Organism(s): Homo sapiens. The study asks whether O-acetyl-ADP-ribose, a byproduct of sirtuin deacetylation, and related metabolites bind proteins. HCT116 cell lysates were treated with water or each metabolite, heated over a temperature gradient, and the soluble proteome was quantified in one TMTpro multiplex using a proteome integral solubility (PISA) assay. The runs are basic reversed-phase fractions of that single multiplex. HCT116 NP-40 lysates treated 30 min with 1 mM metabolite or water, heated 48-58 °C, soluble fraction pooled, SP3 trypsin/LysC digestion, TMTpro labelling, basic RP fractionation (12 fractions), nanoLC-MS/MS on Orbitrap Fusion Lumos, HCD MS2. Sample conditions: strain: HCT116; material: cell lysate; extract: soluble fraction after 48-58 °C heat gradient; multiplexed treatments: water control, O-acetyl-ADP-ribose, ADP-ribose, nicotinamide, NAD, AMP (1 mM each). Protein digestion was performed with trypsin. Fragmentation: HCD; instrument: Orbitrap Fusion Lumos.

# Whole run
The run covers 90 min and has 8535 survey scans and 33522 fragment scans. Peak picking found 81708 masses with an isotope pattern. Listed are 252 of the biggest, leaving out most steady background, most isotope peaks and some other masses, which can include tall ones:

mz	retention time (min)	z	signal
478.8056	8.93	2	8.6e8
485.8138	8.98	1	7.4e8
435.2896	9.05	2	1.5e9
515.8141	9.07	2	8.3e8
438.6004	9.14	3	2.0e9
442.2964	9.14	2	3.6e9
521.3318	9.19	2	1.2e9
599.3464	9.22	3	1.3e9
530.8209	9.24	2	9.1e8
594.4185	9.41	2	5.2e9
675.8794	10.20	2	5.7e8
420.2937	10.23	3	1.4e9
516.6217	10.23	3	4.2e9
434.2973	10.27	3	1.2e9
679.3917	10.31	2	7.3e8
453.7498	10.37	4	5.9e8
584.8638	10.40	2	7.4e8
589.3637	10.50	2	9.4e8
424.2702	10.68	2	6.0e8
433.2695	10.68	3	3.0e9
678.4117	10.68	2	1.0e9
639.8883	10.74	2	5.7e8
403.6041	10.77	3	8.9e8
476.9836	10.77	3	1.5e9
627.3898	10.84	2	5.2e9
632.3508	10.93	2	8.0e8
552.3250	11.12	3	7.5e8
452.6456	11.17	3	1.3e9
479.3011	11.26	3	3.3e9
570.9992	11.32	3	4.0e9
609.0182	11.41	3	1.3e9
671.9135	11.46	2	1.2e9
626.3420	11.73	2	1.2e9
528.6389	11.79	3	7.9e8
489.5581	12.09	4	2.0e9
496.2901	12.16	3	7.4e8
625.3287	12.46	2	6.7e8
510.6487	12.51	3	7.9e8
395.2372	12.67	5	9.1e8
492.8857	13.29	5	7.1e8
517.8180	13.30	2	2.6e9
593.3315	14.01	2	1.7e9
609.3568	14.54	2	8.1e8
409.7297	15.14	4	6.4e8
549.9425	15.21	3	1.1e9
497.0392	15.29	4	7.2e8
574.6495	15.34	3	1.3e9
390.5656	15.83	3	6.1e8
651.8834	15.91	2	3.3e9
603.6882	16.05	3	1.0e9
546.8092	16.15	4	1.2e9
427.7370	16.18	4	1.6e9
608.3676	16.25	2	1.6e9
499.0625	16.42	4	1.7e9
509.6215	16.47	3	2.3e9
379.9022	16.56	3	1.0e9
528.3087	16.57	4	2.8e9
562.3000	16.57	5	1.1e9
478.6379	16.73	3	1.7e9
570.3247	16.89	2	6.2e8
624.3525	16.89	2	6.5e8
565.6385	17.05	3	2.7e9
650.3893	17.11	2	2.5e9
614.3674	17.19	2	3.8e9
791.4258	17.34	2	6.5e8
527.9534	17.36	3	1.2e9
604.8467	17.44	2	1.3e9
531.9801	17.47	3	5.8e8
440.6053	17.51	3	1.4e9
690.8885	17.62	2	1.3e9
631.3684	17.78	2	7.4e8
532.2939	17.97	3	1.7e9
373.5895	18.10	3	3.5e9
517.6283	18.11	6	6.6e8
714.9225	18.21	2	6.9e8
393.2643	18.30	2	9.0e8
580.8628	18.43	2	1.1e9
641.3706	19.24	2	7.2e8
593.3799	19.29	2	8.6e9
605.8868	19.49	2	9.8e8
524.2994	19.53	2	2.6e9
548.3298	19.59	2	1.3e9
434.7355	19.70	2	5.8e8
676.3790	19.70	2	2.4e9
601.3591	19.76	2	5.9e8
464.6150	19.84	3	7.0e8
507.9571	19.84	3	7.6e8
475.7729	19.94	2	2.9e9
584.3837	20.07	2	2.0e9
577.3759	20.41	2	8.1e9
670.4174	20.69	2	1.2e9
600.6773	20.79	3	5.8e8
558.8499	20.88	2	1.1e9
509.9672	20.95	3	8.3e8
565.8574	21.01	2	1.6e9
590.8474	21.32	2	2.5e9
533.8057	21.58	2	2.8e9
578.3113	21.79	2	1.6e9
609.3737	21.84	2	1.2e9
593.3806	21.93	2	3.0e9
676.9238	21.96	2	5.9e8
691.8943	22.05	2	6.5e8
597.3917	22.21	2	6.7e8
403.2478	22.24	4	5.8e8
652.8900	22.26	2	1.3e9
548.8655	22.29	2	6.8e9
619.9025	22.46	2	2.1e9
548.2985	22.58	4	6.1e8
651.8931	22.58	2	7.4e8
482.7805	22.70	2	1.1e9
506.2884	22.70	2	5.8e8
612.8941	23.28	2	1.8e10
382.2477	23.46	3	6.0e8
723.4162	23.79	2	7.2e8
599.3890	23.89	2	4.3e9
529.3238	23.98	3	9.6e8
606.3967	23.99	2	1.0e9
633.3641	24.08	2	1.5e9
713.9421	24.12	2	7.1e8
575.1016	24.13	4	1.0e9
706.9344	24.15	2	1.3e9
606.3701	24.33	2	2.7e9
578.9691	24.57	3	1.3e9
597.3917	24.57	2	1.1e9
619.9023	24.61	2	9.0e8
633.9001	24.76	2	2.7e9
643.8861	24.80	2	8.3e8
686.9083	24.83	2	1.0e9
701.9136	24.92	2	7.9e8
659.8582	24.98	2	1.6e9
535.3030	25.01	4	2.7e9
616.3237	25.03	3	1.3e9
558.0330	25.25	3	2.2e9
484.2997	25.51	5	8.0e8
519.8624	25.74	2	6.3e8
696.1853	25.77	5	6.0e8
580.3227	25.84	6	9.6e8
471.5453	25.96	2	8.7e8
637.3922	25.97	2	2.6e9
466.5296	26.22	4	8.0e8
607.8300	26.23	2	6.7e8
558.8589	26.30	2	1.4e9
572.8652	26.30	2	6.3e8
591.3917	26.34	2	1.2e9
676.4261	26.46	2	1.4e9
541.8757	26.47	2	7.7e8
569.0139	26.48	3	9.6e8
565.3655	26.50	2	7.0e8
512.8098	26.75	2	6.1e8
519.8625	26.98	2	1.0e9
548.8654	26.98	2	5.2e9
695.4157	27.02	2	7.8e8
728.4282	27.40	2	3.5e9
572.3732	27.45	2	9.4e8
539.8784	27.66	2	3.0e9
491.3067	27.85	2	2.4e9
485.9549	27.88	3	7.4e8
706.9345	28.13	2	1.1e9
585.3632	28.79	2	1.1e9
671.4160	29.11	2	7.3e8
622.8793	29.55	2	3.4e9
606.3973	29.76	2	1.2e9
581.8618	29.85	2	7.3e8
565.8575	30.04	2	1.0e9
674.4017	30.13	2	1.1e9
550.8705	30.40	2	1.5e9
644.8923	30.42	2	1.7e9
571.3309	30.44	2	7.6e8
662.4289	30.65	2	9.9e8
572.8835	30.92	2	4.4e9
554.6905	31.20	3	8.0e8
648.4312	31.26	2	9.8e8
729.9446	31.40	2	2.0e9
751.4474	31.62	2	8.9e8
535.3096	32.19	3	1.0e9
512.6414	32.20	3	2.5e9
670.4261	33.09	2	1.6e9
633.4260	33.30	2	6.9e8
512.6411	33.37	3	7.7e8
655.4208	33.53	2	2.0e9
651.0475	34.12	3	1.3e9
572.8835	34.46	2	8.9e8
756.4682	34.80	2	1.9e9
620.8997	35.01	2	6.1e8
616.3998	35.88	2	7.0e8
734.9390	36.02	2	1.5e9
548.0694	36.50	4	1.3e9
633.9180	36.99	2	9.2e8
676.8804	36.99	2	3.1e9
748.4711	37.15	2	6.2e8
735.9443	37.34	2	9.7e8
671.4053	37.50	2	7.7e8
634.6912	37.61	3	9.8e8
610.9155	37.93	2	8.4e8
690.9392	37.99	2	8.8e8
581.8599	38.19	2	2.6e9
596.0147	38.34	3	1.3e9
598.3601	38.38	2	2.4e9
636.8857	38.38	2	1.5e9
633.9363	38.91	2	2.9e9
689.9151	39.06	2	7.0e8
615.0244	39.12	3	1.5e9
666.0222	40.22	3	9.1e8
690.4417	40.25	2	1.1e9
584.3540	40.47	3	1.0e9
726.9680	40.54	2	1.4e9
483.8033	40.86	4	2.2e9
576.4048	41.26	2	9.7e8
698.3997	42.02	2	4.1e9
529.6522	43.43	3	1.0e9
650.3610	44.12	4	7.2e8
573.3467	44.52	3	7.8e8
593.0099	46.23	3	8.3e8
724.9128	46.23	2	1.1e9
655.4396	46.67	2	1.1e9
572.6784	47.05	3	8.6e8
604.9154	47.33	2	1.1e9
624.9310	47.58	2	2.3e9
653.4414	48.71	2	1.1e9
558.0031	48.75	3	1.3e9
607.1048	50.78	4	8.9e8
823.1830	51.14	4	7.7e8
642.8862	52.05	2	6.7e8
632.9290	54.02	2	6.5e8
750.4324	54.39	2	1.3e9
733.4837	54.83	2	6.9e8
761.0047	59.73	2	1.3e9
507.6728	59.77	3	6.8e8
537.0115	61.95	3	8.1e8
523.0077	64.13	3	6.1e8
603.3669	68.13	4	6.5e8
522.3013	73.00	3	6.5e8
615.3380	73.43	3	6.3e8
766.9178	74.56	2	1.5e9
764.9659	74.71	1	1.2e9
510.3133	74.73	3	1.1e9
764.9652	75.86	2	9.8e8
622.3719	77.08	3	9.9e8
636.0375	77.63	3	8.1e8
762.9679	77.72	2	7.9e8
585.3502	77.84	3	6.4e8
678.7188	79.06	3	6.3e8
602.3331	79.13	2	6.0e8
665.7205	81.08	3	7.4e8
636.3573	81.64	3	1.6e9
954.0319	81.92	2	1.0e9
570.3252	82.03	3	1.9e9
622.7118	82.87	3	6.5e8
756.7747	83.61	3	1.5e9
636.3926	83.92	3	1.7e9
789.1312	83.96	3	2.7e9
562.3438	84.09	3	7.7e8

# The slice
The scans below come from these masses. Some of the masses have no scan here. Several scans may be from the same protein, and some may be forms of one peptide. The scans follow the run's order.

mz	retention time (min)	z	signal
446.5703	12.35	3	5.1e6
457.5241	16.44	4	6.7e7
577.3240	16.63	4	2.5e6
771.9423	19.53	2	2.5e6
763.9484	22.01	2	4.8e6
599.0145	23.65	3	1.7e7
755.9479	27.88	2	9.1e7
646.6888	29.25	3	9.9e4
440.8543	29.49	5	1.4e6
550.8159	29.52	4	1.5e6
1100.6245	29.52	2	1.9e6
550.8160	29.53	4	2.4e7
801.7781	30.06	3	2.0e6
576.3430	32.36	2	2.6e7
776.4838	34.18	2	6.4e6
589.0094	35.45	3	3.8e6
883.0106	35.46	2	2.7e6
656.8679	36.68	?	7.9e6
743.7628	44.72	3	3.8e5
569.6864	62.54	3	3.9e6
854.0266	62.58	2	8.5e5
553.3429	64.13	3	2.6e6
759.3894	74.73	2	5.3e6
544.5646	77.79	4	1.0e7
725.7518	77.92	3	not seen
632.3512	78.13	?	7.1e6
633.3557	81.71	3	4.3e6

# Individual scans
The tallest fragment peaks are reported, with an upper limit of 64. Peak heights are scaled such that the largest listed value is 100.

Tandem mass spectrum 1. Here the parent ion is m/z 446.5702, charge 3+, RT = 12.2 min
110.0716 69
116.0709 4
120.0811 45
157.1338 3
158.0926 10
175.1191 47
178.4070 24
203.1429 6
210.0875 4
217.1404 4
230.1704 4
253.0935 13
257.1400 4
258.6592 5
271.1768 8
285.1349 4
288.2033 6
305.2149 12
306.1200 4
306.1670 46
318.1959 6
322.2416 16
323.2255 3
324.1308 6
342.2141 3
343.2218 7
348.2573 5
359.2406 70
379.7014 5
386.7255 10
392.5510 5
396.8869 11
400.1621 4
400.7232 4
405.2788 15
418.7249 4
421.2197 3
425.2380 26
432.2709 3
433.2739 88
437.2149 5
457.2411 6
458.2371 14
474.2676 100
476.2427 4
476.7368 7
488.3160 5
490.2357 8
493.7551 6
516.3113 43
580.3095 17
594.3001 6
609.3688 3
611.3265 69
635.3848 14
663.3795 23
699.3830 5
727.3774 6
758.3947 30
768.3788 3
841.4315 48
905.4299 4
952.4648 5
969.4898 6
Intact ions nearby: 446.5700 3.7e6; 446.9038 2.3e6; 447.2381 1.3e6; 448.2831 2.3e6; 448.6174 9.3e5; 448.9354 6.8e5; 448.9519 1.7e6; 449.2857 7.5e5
Ion assignments:
imm H: 110.0716
imm F: 120.0811
y1-NH3: 158.0926
y1: 175.1191
internal HD: 253.0935
internal FH-CO: 257.1400
y2-NH3: 271.1768
internal FH: 285.1349
y2: 288.2033
whole tag: 305.2149
y5^2+: 306.1670
internal HDA: 324.1308
y3-NH3: 342.2141
y3: 359.2406
y6^2+: 379.7014
internal FHD: 400.1621
a1: 405.2788
parent-CH4SO^3+: 425.2380
b1: 433.2739
internal HDAL: 437.2149
y4-NH3: 457.2411
y4: 474.2676
b5^2+: 490.2357
b2-CH4SO: 516.3113
b2: 580.3095
y5-NH3: 594.3001
y5: 611.3265
b3-CH4SO: 663.3795
a3: 699.3830
b3: 727.3774
y6: 758.3947
y7-CH4SO: 841.4315
y7: 905.4299
Ranking:
- (tmtpro)-QM(ox)FHDALR, 0.99
From: Interferon regulatory factor 2-binding protein 1 (IRF2BP1, Q8IU81)

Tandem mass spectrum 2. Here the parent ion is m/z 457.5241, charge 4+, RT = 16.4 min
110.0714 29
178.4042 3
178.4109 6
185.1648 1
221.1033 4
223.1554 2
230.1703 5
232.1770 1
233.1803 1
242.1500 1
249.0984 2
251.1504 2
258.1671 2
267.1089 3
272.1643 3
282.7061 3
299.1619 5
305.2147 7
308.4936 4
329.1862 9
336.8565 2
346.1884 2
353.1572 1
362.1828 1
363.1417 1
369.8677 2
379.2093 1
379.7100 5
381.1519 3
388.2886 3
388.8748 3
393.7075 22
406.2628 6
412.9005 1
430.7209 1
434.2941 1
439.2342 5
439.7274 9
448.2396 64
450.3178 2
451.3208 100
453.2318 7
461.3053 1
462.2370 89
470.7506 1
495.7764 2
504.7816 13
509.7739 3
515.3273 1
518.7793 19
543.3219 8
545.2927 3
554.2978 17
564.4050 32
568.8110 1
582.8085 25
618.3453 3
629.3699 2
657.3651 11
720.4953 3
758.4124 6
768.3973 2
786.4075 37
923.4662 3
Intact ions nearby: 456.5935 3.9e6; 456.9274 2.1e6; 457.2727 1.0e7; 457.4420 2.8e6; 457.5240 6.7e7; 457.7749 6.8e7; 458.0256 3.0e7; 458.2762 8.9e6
Ion assignments:
imm H: 110.0714
internal HL-CO: 223.1554
internal LAG: 242.1500
internal EH-H2O: 249.0984
internal HL: 251.1504
internal EH: 267.1089
b2^2+: 272.1643
y2^2+: 282.7061
whole tag: 305.2147
b5^3+: 308.4936
b3^2+: 329.1862
b6^3+: 346.1884
internal HNE-H2O: 363.1417
b7^3+: 369.8677
internal HLAG: 379.2093
internal HNE: 381.1519
b8^3+: 388.8748
b4^2+: 393.7075
b1: 406.2628
y1-NH3: 434.2941
y1: 451.3208
b5-H2O^2+: 453.2318
b5^2+: 462.2370
b6-H2O^2+: 509.7739
a2: 515.3273
b6^2+: 518.7793
b2: 543.3219
b7-H2O^2+: 545.2927
b7^2+: 554.2978
y2: 564.4050
b8^2+: 582.8085
a3: 629.3699
b3: 657.3651
y4: 720.4953
a4: 758.4124
b4-H2O: 768.3973
b4: 786.4075
b5: 923.4662
Ranking:
- (tmtpro)-THNEHLAGVLK(tmtpro), 0.99
From: Transcription initiation factor IIE subunit beta (GTF2E2, P29084)

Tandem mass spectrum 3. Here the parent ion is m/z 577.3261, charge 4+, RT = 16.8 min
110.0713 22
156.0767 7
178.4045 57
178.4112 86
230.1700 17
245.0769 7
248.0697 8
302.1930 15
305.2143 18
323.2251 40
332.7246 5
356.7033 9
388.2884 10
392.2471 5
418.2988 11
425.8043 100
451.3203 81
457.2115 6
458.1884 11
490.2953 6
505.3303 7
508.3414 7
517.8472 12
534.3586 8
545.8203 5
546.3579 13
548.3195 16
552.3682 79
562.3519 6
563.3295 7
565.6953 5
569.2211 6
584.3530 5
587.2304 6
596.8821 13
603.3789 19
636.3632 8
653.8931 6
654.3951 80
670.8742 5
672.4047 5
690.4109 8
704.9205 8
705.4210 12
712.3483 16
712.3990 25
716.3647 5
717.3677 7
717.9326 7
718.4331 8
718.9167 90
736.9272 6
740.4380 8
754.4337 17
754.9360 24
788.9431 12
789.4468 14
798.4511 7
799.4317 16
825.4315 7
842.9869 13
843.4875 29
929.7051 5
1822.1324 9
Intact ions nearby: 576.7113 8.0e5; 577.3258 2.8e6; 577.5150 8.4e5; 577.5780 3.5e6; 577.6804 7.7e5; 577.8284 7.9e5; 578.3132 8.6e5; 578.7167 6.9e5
Ion assignments:
internal DE: 245.0769
internal SC(cam): 248.0697
whole tag: 305.2143
y3^2+: 356.7033
b1: 418.2988
b2^2+: 425.8043
y1: 451.3203
internal PSGTD: 458.1884
b4^2+: 517.8472
y2-H2O: 534.3586
b5^2+: 546.3579
y2: 552.3682
internal PSGTDE: 587.2304
b6^2+: 596.8821
b7^2+: 654.3951
y3: 712.3990
b8^2+: 718.9167
b9^2+: 754.4337
b9^2+ 13C: 754.9360
b10-H2O^2+: 788.9431
b10-H2O^2+ 13C: 789.4468
y4: 799.4317
Ranking:
- (tmtpro)-LK(tmtpro)PSGTDEASC(cam)TK(tmtpro), 0.99
From: Ubiquitin carboxyl-terminal hydrolase 38 (USP38, Q8NB14)

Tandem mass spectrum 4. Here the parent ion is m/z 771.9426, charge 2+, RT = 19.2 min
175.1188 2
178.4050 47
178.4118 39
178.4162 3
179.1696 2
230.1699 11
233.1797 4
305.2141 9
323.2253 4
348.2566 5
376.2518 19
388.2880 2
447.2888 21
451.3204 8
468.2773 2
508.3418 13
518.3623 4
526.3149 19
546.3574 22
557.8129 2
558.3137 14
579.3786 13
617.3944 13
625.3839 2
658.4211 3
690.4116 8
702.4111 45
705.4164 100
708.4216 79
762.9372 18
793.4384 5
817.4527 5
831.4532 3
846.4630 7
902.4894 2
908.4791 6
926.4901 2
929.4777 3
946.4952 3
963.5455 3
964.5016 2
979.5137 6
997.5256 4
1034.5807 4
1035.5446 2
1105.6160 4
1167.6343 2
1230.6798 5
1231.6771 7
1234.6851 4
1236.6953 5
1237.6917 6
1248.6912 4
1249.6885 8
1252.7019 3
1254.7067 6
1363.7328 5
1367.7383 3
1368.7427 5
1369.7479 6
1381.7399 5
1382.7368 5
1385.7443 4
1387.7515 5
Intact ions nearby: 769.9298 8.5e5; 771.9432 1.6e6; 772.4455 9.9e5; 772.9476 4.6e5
Ion assignments:
whole tag: 305.2141
y1: 451.3204
a2: 518.3623
b2: 546.3574
y2: 579.3786
b3: 617.3944
y3-H2O: 690.4116
y3: 708.4216
parent-H2O^2+: 762.9372
b4-H2O: 817.4527
y4-H2O: 908.4791
y4: 926.4901
b5-H2O: 946.4952
b5: 964.5016
y5-H2O: 979.5137
y5: 997.5256
Ranking:
- (tmtpro)-QIAW(diox)EQK(tmtpro), 0.90
From: DNA polymerase zeta catalytic subunit (REV3L, O60673)

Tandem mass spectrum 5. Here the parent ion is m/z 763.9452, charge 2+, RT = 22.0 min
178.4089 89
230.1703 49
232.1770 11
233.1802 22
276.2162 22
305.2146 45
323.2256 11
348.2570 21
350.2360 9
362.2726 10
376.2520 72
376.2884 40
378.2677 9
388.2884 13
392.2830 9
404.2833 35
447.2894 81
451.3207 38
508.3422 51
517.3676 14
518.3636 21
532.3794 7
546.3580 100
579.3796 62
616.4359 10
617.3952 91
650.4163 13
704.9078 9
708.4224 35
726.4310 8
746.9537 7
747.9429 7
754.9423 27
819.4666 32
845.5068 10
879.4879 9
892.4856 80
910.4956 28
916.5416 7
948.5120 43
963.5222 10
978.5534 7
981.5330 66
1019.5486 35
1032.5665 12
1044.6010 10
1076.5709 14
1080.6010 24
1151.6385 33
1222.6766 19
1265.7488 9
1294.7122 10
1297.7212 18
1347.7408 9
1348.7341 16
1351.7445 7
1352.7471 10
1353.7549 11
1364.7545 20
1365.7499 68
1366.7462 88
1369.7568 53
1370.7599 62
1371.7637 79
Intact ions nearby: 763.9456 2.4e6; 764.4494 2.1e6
Compared with scan 4, the neutral mass is about 15.99 Da lighter. Recurring here: scan 4's b2, b3, y1, y2 and y3. Shifted by that mass: that scan's b5 to 948.5120, y4 to 910.4956, y5 to 981.5330.
Ion assignments:
whole tag: 305.2146
y1: 451.3207
a2: 518.3636
b2: 546.3580
y2: 579.3796
b3: 617.3952
y3: 708.4224
parent-H2O^2+: 754.9423
b4: 819.4666
y4-H2O: 892.4856
y4: 910.4956
b5: 948.5120
y5-H2O: 963.5222
y5: 981.5330
b6: 1076.5709
Ranking:
- (tmtpro)-QIAW(ox)EQK(tmtpro), 0.90
From: DNA polymerase zeta catalytic subunit (REV3L, O60673)

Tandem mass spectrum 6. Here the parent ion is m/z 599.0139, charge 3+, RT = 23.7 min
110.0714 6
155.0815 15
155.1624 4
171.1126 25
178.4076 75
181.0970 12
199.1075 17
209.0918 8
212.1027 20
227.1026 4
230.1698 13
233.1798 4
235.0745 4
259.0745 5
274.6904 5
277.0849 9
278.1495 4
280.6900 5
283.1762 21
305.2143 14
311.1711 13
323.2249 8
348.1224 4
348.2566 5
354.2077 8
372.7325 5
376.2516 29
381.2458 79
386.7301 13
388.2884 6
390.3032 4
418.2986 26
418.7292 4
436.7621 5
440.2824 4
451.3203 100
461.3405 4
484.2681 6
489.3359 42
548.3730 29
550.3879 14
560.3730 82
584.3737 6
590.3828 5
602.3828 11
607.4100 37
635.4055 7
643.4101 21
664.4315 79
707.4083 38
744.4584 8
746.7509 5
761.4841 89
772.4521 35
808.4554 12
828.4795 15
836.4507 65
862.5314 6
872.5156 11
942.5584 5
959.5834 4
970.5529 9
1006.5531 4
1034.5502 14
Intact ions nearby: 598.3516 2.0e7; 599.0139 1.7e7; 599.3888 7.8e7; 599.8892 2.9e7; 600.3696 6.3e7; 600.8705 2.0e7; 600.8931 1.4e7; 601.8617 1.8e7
Ion assignments:
internal PG: 155.0815
internal PT-CO: 171.1126
internal PT-H2O: 181.0970
internal PT: 199.1075
internal EP-H2O: 209.0918
internal PGG: 212.1027
internal EP: 227.1026
internal M(ox)E-H2O: 259.0745
internal M(ox)E: 277.0849
whole tag: 305.2143
internal PGGV: 311.1711
internal AM(ox)E: 348.1224
a1: 348.2566
y5-NH3^2+: 372.7325
b1: 376.2516
y5^2+: 381.2458
y1: 451.3203
a2: 461.3405
b2: 489.3359
y2: 550.3879
b3: 560.3730
y3-NH3: 590.3828
y3: 607.4100
b4-CH4SO: 643.4101
y4: 664.4315
b4: 707.4083
y5-NH3: 744.4584
y5: 761.4841
b5-CH4SO: 772.4521
a5: 808.4554
b5: 836.4507
y6: 862.5314
y7-NH3: 942.5584
y7: 959.5834
b7-CH4SO: 970.5529
a7: 1006.5531
b7: 1034.5502
Ranking:
- (tmtpro)-ALAM(ox)EPTPGGVK(tmtpro), 0.99
From: Diphosphomevalonate decarboxylase (MVD, P53602)

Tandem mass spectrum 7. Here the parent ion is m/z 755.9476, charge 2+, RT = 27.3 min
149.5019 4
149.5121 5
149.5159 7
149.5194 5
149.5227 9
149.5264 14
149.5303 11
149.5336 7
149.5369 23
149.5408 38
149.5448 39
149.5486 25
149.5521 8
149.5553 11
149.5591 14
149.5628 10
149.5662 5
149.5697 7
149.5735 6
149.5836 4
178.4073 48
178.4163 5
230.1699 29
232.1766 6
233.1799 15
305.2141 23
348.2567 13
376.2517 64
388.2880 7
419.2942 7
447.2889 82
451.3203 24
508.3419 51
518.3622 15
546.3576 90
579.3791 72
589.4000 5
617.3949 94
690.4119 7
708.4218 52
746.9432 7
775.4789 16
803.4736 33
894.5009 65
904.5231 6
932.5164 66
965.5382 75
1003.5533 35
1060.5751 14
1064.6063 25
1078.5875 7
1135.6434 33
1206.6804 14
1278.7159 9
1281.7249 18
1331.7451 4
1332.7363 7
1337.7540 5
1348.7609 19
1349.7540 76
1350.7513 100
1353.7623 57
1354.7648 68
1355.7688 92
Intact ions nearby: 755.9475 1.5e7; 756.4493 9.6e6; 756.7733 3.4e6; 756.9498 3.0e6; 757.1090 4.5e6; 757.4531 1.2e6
Ion assignments:
whole tag: 305.2141
a1: 348.2567
b1: 376.2517
a2: 419.2942
b2: 447.2889
y1: 451.3203
y2: 508.3419
a3: 518.3622
b3: 546.3576
y3: 579.3791
a4: 589.4000
b4: 617.3949
y4-H2O: 690.4119
y4: 708.4218
parent-H2O^2+: 746.9432
a5: 775.4789
b5: 803.4736
y5: 894.5009
a6: 904.5231
b6: 932.5164
y6: 965.5382
b7: 1003.5533
b8: 1060.5751
y7: 1064.6063
y8: 1135.6434
Ranking:
- (tmtpro)-AAVAWEAGK(tmtpro), 0.90

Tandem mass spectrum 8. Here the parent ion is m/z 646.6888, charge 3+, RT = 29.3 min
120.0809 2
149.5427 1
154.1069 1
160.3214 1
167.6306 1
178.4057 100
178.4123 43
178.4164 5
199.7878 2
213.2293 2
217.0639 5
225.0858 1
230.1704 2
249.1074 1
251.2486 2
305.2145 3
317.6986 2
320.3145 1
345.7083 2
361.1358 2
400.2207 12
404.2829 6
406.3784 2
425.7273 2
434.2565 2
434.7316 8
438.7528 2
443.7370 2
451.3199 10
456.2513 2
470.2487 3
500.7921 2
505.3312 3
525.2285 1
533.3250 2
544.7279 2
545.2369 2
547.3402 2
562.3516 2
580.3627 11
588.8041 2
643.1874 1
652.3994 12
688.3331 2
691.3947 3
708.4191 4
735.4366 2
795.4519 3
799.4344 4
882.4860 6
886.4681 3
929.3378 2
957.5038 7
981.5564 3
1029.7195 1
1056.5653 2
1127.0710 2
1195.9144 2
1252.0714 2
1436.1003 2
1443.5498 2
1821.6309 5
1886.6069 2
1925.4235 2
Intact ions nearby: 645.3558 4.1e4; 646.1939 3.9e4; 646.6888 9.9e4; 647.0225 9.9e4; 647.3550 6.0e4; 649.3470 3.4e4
Ion assignments:
imm F: 120.0809
whole tag: 305.2145
y3-H2O^2+: 345.7083
b1: 404.2829
y1: 451.3199
b2: 505.3312
y2-H2O: 562.3516
y2: 580.3627
b3: 652.3994
y3-NH3: 691.3947
y3: 708.4191
b4-CH4SO: 735.4366
y4: 795.4519
b4: 799.4344
y5: 882.4860
b5: 886.4681
b6: 957.5038
y6: 981.5564
b7: 1056.5653
Ranking:
- (tmtpro)-VTFM(ox)SAVSSQEK(tmtpro), 0.99
From: Leucyl-cystinyl aminopeptidase (LNPEP, Q9UIQ6)

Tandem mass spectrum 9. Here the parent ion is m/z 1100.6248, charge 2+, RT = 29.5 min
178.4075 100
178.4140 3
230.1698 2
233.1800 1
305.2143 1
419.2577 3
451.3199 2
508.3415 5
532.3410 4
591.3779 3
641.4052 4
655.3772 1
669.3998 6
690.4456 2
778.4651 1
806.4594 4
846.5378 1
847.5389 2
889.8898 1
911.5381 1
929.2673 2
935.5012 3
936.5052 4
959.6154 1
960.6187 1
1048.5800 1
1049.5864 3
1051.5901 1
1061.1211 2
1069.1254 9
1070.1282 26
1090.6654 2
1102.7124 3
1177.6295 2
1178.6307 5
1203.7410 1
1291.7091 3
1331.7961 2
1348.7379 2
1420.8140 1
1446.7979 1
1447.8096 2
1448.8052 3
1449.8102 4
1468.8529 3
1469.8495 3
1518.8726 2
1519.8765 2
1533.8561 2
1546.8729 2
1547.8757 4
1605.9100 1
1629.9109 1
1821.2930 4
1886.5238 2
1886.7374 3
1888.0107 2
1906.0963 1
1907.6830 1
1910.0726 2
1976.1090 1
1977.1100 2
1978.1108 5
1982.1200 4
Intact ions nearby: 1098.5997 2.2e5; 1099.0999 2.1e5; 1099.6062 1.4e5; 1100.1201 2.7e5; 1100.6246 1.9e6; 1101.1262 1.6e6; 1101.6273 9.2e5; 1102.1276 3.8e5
Ion assignments:
whole tag: 305.2143
b1: 419.2577
y1: 451.3199
y2: 508.3415
b2: 532.3410
y3-CH4SO: 591.3779
a3: 641.4052
y3: 655.3772
b3: 669.3998
y4-CH4SO: 690.4456
a4: 778.4651
b4: 806.4594
y6-CH4SO: 846.5378
b5: 935.5012
y7-CH4SO: 959.6154
b6: 1048.5800
b7: 1177.6295
b10: 1446.7979
b10 13C: 1447.8096
b10 13C2: 1448.8052
b10 13C3: 1449.8102
Ranking:
- (tmtpro)-NLHHELELGVVM(ox)GK(tmtpro), 0.90
From: Oxaloacetate tautomerase FAHD1, mitochondrial (FAHD1, Q6P587)

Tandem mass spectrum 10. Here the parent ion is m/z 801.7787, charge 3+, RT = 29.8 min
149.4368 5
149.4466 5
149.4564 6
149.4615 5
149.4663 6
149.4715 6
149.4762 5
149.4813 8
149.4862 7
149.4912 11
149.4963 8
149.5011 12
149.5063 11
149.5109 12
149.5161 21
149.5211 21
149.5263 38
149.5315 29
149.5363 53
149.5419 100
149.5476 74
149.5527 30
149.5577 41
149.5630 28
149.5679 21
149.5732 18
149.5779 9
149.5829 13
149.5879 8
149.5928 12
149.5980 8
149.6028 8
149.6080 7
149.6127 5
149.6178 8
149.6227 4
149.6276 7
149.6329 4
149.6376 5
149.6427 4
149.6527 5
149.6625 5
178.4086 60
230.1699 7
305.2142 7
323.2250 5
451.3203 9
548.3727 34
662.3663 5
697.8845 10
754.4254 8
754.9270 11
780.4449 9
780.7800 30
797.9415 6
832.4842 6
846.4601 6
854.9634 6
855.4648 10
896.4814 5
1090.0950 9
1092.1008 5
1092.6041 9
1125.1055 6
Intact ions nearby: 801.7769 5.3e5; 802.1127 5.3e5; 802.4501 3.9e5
Ion assignments:
whole tag: 305.2142
y1: 451.3203
y2: 548.3727
b8^2+: 662.3663
b9^2+: 697.8845
b10^2+: 754.4254
b10^2+ 13C: 754.9270
parent-CH4SO^3+: 780.4449
b11^2+: 797.9415
y5-CH4SO: 832.4842
b12^2+: 854.9634
b12^2+ 13C: 855.4648
y5: 896.4814
Ranking:
- (tmtpro)-IIRDEQYTALSNM(ox)PK(tmtpro), 0.90
From: Leucyl-cystinyl aminopeptidase (LNPEP, Q9UIQ6)

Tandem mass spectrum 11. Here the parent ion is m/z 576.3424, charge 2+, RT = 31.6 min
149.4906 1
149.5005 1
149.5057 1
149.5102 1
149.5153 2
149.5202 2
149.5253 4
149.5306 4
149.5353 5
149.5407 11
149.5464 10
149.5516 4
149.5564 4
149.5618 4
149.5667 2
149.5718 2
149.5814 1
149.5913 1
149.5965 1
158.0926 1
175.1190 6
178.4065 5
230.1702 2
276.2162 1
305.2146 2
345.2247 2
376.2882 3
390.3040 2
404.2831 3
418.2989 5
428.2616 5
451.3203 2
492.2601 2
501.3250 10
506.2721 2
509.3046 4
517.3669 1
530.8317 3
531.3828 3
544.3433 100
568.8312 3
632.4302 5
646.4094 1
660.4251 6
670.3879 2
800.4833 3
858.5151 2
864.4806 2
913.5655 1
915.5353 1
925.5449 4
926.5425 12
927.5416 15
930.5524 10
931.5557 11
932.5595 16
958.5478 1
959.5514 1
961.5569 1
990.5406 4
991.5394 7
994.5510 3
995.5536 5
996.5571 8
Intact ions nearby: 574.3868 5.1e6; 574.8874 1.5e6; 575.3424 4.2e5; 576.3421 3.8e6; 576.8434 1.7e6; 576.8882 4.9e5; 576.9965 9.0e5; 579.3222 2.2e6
Ion assignments:
y1-NH3: 158.0926
y1: 175.1190
whole tag: 305.2146
y3: 345.2247
a1: 390.3040
b1: 418.2989
y4-CH4SO: 428.2616
y4: 492.2601
b2: 531.3828
parent-CH4SO^2+: 544.3433
a3: 632.4302
b3: 660.4251
y6-CH4SO: 670.3879
b5-CH4SO: 800.4833
b5: 864.4806
b6-CH4SO: 913.5655
b6-H2O: 959.5514
Ranking:
- (tmtpro)-LLEM(ox)GLR, 0.90
From: Nicotinate phosphoribosyltransferase (NAPRT, Q6XQN6)

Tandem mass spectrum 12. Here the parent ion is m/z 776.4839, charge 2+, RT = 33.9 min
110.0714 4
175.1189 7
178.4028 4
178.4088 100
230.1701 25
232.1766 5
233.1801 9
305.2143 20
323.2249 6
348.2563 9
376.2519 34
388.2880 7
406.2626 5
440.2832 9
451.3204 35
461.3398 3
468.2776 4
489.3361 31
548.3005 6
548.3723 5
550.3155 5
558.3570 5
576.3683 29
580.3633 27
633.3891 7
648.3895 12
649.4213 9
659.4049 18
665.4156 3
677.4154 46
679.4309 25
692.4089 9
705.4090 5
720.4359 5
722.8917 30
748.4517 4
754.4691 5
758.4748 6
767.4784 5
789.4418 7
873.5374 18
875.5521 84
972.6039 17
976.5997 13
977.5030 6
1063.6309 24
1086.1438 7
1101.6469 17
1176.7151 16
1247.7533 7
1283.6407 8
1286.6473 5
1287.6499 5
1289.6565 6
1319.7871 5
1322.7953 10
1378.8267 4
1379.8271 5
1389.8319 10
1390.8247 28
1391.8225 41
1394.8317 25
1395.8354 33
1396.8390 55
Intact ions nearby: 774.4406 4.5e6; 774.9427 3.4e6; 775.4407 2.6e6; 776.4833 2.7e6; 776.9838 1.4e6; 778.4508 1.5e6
Ion assignments:
whole tag: 305.2143
a1: 348.2563
b1: 376.2519
y1: 451.3204
a2: 461.3398
b2: 489.3361
a3: 548.3723
b3-H2O: 558.3570
b3: 576.3683
y2: 580.3633
a4: 649.4213
b4-H2O: 659.4049
b4: 677.4154
y3: 679.4309
parent-H2O^2+: 767.4784
b6: 873.5374
y5: 875.5521
b7: 972.6039
y6: 976.5997
y7: 1063.6309
b8: 1101.6469
y8: 1176.7151
Ranking:
- (tmtpro)-ALSTPVVEK(tmtpro), 0.99
From: Transcription initiation factor IIE subunit beta (GTF2E2, P29084)

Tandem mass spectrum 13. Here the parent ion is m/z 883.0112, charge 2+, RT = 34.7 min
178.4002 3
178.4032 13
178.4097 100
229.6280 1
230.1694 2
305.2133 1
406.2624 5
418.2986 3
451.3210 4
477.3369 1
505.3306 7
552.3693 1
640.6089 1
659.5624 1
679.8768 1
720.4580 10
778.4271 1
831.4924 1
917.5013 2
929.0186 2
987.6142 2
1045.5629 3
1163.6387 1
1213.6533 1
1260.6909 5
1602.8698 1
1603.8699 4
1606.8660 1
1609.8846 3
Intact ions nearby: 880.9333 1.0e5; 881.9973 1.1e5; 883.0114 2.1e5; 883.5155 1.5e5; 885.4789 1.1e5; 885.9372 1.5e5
Ion assignments:
whole tag: 305.2133
b1: 406.2624
y1: 451.3210
a2: 477.3369
b2: 505.3306
y2: 552.3693
y4: 720.4580
y5-NH3: 831.4924
b5: 917.5013
b6: 1045.5629
y7: 1163.6387
b8: 1213.6533
y8: 1260.6909
Ranking:
- (tmtpro)-TVPWEQPATK(tmtpro), 0.99
From: Protein tweety homolog 3 (TTYH3, Q9C0H2)

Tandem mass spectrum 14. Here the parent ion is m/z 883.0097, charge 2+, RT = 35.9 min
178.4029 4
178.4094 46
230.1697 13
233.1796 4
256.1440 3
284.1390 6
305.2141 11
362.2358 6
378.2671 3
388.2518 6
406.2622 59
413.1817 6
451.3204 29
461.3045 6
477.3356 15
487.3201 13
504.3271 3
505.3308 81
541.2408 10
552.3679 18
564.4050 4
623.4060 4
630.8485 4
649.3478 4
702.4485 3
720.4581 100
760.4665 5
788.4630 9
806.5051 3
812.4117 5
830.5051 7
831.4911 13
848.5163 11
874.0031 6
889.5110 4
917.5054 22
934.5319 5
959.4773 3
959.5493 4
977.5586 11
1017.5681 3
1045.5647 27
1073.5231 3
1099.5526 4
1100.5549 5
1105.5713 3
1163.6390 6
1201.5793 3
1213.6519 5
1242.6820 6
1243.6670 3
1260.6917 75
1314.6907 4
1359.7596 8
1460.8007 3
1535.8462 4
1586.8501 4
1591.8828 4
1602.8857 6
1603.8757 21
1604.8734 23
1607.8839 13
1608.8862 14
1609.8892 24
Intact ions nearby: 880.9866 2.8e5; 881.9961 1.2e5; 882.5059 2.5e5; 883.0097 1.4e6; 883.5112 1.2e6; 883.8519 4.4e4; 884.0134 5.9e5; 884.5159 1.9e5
Same precursor as scan 13. Shared peaks include scan 13's b5, b6, b8, y1, y2, y4, y7 and y8.
Ion assignments:
internal PW-CO: 256.1440
internal PW: 284.1390
whole tag: 305.2141
a1: 378.2671
b1: 406.2622
internal PWE: 413.1817
y1: 451.3204
a2: 477.3356
b2-H2O: 487.3201
b2: 505.3308
internal PWEQ: 541.2408
y2: 552.3679
y3: 623.4060
y8^2+: 630.8485
y4-H2O: 702.4485
y4: 720.4581
a4: 760.4665
b4: 788.4630
y5-H2O: 830.5051
y5-NH3: 831.4911
y5: 848.5163
parent-H2O^2+: 874.0031
a5: 889.5110
b5: 917.5054
y6-H2O: 959.5493
y6: 977.5586
a6: 1017.5681
b6: 1045.5647
y7: 1163.6390
b8: 1213.6519
y8-H2O: 1242.6820
y8-NH3: 1243.6670
y8: 1260.6917
b9: 1314.6907
y9: 1359.7596
Ranking:
- (tmtpro)-TVPWEQPATK(tmtpro), 0.99
From: Protein tweety homolog 3 (TTYH3, Q9C0H2)

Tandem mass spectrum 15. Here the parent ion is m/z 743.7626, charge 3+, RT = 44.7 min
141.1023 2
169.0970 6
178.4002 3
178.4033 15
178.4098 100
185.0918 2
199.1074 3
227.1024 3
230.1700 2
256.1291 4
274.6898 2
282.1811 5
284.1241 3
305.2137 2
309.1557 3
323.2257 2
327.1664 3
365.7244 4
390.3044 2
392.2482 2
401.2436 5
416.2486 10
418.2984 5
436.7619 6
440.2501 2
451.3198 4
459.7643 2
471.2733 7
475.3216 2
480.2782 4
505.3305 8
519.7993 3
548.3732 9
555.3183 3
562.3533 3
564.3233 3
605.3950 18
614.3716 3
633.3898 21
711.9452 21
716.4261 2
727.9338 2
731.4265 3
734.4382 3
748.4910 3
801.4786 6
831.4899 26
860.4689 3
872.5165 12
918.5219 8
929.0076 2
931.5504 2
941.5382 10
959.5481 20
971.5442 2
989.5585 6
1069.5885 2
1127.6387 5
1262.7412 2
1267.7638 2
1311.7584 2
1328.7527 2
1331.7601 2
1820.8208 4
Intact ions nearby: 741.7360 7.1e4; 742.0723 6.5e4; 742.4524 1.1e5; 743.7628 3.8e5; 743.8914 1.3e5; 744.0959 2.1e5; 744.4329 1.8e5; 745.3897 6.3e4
Ion assignments:
internal AP-CO: 141.1023
internal AP: 169.0970
internal SP: 185.0918
internal PE-CO: 199.1074
internal PE: 227.1024
internal SAP: 256.1291
y2^2+: 274.6898
internal PAL: 282.1811
internal PEG: 284.1241
whole tag: 305.2137
internal SAPA: 327.1664
a1: 390.3044
y5^2+: 416.2486
b1: 418.2984
internal PALAS: 440.2501
y1: 451.3198
y6^2+: 459.7643
b2: 475.3216
y2: 548.3732
b3: 562.3533
y3: 605.3950
b4: 633.3898
y4-H2O: 716.4261
y4: 734.4382
b6: 801.4786
y5: 831.4899
b7: 872.5165
y6: 918.5219
a8: 931.5504
b8-H2O: 941.5382
b8: 959.5481
y7-H2O: 971.5442
y7: 989.5585
b10: 1127.6387
b12: 1311.7584
Ranking:
- (tmtpro)-LGSAPAASPALASPEGPK(tmtpro), 0.99
From: Coiled-coil domain-containing protein 9B (CCDC9B, Q6ZUT6)

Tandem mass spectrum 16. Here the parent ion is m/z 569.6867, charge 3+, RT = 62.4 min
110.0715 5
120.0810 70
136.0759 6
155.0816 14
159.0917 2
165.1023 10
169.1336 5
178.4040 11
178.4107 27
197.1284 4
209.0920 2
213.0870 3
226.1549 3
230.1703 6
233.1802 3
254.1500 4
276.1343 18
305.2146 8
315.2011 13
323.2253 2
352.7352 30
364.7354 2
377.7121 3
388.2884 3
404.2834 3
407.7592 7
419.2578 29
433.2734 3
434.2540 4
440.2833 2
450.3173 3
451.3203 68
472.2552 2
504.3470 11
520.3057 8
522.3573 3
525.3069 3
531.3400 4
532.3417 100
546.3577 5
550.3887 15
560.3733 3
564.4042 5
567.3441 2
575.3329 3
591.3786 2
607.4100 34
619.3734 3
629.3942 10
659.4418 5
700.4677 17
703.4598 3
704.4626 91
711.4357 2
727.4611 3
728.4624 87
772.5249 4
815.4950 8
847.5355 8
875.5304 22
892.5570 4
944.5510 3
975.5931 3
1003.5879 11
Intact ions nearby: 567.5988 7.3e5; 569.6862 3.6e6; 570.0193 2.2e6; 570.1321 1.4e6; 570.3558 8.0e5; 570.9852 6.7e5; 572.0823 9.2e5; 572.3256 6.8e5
Ion assignments:
imm F: 120.0810
internal PG: 155.0816
internal PV-CO: 169.1336
internal PV: 197.1284
internal PGV: 254.1500
internal FQ: 276.1343
whole tag: 305.2146
y4^2+: 352.7352
b1: 419.2578
y1: 451.3203
internal PVFQ: 472.2552
a2: 504.3470
b2: 532.3417
y2: 550.3887
y3: 607.4100
b3: 629.3942
a4: 700.4677
y4: 704.4626
b4-NH3: 711.4357
b4: 728.4624
y5-NH3: 815.4950
a5: 847.5355
b5: 875.5304
a6: 975.5931
b6: 1003.5879
Ranking:
- (tmtpro)-NLPVFQPGVK(tmtpro), 0.99
From: Exocyst complex component 7 (EXOC7, Q9UPT5)

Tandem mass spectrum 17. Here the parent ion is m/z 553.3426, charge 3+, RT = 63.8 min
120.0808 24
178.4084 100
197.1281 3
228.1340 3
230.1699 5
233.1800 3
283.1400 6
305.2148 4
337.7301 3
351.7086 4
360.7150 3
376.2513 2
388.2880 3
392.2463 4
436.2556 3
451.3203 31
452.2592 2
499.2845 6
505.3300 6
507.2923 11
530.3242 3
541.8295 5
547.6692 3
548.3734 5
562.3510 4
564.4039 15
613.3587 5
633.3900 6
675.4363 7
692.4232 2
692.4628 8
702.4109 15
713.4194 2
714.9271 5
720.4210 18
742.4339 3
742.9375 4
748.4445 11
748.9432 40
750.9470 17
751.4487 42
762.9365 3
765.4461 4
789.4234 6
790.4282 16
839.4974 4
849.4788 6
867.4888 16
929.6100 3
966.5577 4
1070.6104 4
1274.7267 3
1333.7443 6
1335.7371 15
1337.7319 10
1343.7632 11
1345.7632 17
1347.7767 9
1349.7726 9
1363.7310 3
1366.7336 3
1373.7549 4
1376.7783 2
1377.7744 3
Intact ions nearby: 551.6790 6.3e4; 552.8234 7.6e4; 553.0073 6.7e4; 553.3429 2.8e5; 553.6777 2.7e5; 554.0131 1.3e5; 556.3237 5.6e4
Ion assignments:
imm F: 120.0808
whole tag: 305.2148
b1: 392.2463
y1: 451.3203
b2: 505.3300
parent-NH3^3+: 547.6692
b3: 562.3510
y2: 564.4039
b4: 633.3900
y3-NH3: 675.4363
a5: 692.4232
y3: 692.4628
b5-H2O: 702.4109
b5: 720.4210
a6: 839.4974
b6-H2O: 849.4788
b6: 867.4888
b7: 966.5577
Ranking:
- (tmtpro)-SLGASFVQIK(tmtpro), 0.99
From: Mitogen-activated protein kinase kinase kinase 20 (MAP3K20, Q9NYL2)

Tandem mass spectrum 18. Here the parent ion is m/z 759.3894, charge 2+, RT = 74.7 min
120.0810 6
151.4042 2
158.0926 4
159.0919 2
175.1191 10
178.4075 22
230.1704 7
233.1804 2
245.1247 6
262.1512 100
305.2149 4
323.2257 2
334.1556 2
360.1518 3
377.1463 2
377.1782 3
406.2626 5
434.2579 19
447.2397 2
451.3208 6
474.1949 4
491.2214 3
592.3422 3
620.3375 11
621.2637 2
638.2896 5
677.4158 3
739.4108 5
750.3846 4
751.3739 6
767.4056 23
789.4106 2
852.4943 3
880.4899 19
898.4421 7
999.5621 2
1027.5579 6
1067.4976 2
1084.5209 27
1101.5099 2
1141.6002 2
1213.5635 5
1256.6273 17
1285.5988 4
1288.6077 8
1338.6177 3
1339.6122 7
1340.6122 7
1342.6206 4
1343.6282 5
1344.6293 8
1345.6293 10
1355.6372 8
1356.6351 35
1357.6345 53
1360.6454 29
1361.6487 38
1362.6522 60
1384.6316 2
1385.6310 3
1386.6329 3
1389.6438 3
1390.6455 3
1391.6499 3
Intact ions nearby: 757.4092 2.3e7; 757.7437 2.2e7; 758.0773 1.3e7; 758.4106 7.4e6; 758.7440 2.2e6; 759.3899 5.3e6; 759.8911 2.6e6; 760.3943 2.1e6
Ion assignments:
imm F: 120.0810
y1-NH3: 158.0926
imm W: 159.0919
y1: 175.1191
y2-NH3: 245.1247
y2: 262.1512
whole tag: 305.2149
internal WF: 334.1556
y3-NH3: 360.1518
internal FND: 377.1463
y3: 377.1782
a1: 406.2626
b1: 434.2579
internal WFL: 447.2397
y4-NH3: 474.1949
y4: 491.2214
a2: 592.3422
b2: 620.3375
y5-NH3: 621.2637
y5: 638.2896
a3: 739.4108
parent-H2O^2+: 750.3846
y6: 751.3739
b3: 767.4056
a4: 852.4943
b4: 880.4899
y7: 898.4421
a5: 999.5621
b5: 1027.5579
y8-NH3: 1067.4976
y8: 1084.5209
b6: 1141.6002
b7: 1256.6273
Ranking:
- (tmtpro)-EWFLFNDSR, 0.99
From: Ubiquitin carboxyl-terminal hydrolase 38 (USP38, Q8NB14)

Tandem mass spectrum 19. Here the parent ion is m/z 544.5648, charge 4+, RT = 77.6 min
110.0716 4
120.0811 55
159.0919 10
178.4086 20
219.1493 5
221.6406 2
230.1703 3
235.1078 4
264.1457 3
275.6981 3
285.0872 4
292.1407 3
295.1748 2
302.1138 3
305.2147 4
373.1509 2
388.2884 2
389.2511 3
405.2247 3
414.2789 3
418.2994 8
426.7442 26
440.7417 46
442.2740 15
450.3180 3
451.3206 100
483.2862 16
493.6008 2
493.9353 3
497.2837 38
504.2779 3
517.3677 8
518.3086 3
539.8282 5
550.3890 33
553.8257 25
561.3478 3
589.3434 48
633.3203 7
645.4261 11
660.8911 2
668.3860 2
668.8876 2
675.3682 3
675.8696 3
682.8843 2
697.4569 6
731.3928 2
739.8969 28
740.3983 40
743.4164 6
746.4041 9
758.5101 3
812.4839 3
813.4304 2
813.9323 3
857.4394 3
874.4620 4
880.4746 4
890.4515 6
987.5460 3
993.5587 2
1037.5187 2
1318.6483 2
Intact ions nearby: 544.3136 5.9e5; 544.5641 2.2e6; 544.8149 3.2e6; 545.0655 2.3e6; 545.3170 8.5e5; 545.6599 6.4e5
Ion assignments:
imm H: 110.0716
imm F: 120.0811
imm W: 159.0919
b1^2+: 221.6406
y2^2+: 275.6981
internal PGH: 292.1407
b2^2+: 295.1748
internal WD: 302.1138
whole tag: 305.2147
internal AWD: 373.1509
internal PGHL: 405.2247
a1: 414.2789
b5^2+: 440.7417
b1: 442.2740
y1: 451.3206
b10^3+: 493.6008
b10^3+ 13C: 493.9353
b6^2+: 497.2837
internal PGHLL: 518.3086
y2: 550.3890
b7^2+: 553.8257
a2: 561.3478
b2: 589.3434
b3-H2O: 668.3860
y3: 697.4569
b10^2+: 739.8969
b10^2+ 13C: 740.3983
b4: 743.4164
y4: 812.4839
b11^2+: 813.4304
b11^2+ 13C: 813.9323
b5: 880.4746
b6: 993.5587
Ranking:
- (tmtpro)-HFPGHLLAWDFVK(tmtpro), 0.99
From: Leucyl-cystinyl aminopeptidase (LNPEP, Q9UIQ6)

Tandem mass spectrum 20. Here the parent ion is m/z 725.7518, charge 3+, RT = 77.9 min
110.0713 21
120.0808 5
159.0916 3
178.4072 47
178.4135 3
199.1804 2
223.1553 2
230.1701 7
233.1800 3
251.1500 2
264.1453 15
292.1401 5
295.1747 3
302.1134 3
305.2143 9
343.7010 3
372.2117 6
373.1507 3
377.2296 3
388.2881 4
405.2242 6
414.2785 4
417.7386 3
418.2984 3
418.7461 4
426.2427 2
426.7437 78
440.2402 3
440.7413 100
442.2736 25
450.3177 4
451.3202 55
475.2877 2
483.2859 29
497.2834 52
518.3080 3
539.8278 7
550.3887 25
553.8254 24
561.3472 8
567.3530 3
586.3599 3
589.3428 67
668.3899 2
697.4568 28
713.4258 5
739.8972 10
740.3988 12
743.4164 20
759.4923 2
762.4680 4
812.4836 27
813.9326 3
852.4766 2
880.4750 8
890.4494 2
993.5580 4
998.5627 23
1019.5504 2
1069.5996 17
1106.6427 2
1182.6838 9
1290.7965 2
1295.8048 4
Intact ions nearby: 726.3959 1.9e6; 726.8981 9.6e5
Same neutral mass as scan 19, at another charge and at about the same time. The peaks in common include that scan's b6, b6^2+, b7^2+, b10^2+, y1, y2, y3 and y4.
Ion assignments:
imm H: 110.0713
imm F: 120.0808
imm W: 159.0916
internal HL-CO: 223.1553
internal HL: 251.1500
internal PGH: 292.1401
b2^2+: 295.1747
internal WD: 302.1134
whole tag: 305.2143
b3^2+: 343.7010
b4^2+: 372.2117
internal AWD: 373.1507
internal PGHL: 405.2242
a1: 414.2785
b5^2+: 440.7413
b1: 442.2736
y1: 451.3202
b6^2+: 497.2834
internal PGHLL: 518.3080
y2: 550.3887
b7^2+: 553.8254
a2: 561.3472
b2: 589.3428
b3-H2O: 668.3899
y3: 697.4568
b10^2+: 739.8972
b10^2+ 13C: 740.3988
b4: 743.4164
y4: 812.4836
a5: 852.4766
b5: 880.4750
b6: 993.5580
y5: 998.5627
y6: 1069.5996
b7: 1106.6427
y7: 1182.6838
Ranking:
- (tmtpro)-HFPGHLLAWDFVK(tmtpro), 0.99
From: Leucyl-cystinyl aminopeptidase (LNPEP, Q9UIQ6)

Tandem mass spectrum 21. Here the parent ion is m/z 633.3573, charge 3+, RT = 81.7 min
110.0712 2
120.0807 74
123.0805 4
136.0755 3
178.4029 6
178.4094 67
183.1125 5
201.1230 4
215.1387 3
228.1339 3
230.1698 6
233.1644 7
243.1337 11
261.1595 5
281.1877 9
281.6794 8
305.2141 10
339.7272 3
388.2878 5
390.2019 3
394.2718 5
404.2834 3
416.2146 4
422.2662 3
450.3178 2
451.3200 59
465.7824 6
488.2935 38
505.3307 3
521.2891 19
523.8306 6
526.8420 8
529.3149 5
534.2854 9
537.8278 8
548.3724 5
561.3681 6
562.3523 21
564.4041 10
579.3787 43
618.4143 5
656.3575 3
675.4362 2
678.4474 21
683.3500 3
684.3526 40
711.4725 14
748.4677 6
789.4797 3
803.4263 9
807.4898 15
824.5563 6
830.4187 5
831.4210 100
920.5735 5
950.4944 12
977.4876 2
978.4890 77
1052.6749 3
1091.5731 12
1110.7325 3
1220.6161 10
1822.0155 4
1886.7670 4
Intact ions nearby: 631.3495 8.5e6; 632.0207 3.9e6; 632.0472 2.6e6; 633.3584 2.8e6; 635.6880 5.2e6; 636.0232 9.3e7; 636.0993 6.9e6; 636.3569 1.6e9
Ion assignments:
imm F: 120.0807
imm Y: 136.0755
internal LE-CO: 215.1387
internal VQ: 228.1339
internal FL-CO: 233.1644
internal LE: 243.1337
internal FL: 261.1595
y2-NH3^2+: 281.6794
whole tag: 305.2141
y3^2+: 339.7272
internal FLE: 390.2019
y1: 451.3200
b2: 521.2891
y2-H2O: 561.3681
y2-NH3: 562.3523
y2: 579.3787
a3: 656.3575
y3: 678.4474
b3: 684.3526
y4-H2O: 789.4797
a4: 803.4263
y4: 807.4898
b4: 831.4210
y5: 920.5735
a5: 950.4944
b5: 978.4890
b6: 1091.5731
b7: 1220.6161
Ranking:
- (tmtpro)-TDYFFLEVQK(tmtpro), 0.99
From: Zinc finger ZZ-type and EF-hand domain-containing protein 1 (ZZEF1, O43149)

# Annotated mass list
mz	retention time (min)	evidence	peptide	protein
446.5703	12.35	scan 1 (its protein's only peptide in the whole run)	(tmtpro)-QM(ox)FHDALR	IRF2BP1 (rests on one peptide)
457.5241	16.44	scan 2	(tmtpro)-THNEHLAGVLK(tmtpro)	GTF2E2
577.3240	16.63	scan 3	(tmtpro)-LK(tmtpro)PSGTDEASC(cam)TK(tmtpro)	USP38
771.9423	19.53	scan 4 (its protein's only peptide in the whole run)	(tmtpro)-QIAW(diox)EQK(tmtpro)	REV3L (rests on one peptide)
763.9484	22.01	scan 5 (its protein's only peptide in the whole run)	(tmtpro)-QIAW(ox)EQK(tmtpro)	REV3L (rests on one peptide)
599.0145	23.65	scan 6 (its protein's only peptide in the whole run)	(tmtpro)-ALAM(ox)EPTPGGVK(tmtpro)	MVD (rests on one peptide)
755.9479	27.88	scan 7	(tmtpro)-AAVAWEAGK(tmtpro)	-
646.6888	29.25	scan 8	(tmtpro)-VTFM(ox)SAVSSQEK(tmtpro)	LNPEP
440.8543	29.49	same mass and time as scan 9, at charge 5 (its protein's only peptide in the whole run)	(tmtpro)-NLHHELELGVVM(ox)GK(tmtpro)	FAHD1 (rests on one peptide)
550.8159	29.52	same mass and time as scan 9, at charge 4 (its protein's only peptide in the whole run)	(tmtpro)-NLHHELELGVVM(ox)GK(tmtpro)	FAHD1 (rests on one peptide)
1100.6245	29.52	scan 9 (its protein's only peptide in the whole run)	(tmtpro)-NLHHELELGVVM(ox)GK(tmtpro)	FAHD1 (rests on one peptide)
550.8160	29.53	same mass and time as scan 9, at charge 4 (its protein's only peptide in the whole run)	(tmtpro)-NLHHELELGVVM(ox)GK(tmtpro)	FAHD1 (rests on one peptide)
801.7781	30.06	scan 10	(tmtpro)-IIRDEQYTALSNM(ox)PK(tmtpro)	LNPEP
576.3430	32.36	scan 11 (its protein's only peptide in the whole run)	(tmtpro)-LLEM(ox)GLR	NAPRT (rests on one peptide)
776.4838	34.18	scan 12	(tmtpro)-ALSTPVVEK(tmtpro)	GTF2E2
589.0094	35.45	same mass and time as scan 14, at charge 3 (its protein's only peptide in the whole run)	(tmtpro)-TVPWEQPATK(tmtpro)	TTYH3 (rests on one peptide)
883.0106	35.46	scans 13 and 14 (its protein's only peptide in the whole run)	(tmtpro)-TVPWEQPATK(tmtpro)	TTYH3 (rests on one peptide)
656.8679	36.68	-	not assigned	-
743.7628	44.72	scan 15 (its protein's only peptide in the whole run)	(tmtpro)-LGSAPAASPALASPEGPK(tmtpro)	CCDC9B (rests on one peptide)
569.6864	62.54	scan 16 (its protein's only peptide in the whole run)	(tmtpro)-NLPVFQPGVK(tmtpro)	EXOC7 (rests on one peptide)
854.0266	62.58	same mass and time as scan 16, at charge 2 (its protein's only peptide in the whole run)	(tmtpro)-NLPVFQPGVK(tmtpro)	EXOC7 (rests on one peptide)
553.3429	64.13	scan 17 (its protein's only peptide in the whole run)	(tmtpro)-SLGASFVQIK(tmtpro)	MAP3K20 (rests on one peptide)
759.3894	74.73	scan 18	(tmtpro)-EWFLFNDSR	USP38
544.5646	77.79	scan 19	(tmtpro)-HFPGHLLAWDFVK(tmtpro)	LNPEP
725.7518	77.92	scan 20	(tmtpro)-HFPGHLLAWDFVK(tmtpro)	LNPEP
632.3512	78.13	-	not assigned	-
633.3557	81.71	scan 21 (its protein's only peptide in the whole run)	(tmtpro)-TDYFFLEVQK(tmtpro)	ZZEF1 (rests on one peptide)

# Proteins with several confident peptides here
- Scans 2 and 12: 2 peptides of Transcription initiation factor IIE subunit beta (GTF2E2, P29084). These scans cover residues 16-24 and 272-282 of its 291 residues.
- Scans 3 and 18: 2 peptides of Ubiquitin carboxyl-terminal hydrolase 38 (USP38, Q8NB14). These scans cover residues 824-836 and 912-920 of its 1042 residues.
- Scans 8, 10, 19 and 20: 3 peptides of Leucyl-cystinyl aminopeptidase (LNPEP, Q9UIQ6). These scans cover residues 219-230, 319-333 and 934-946 of its 1025 residues.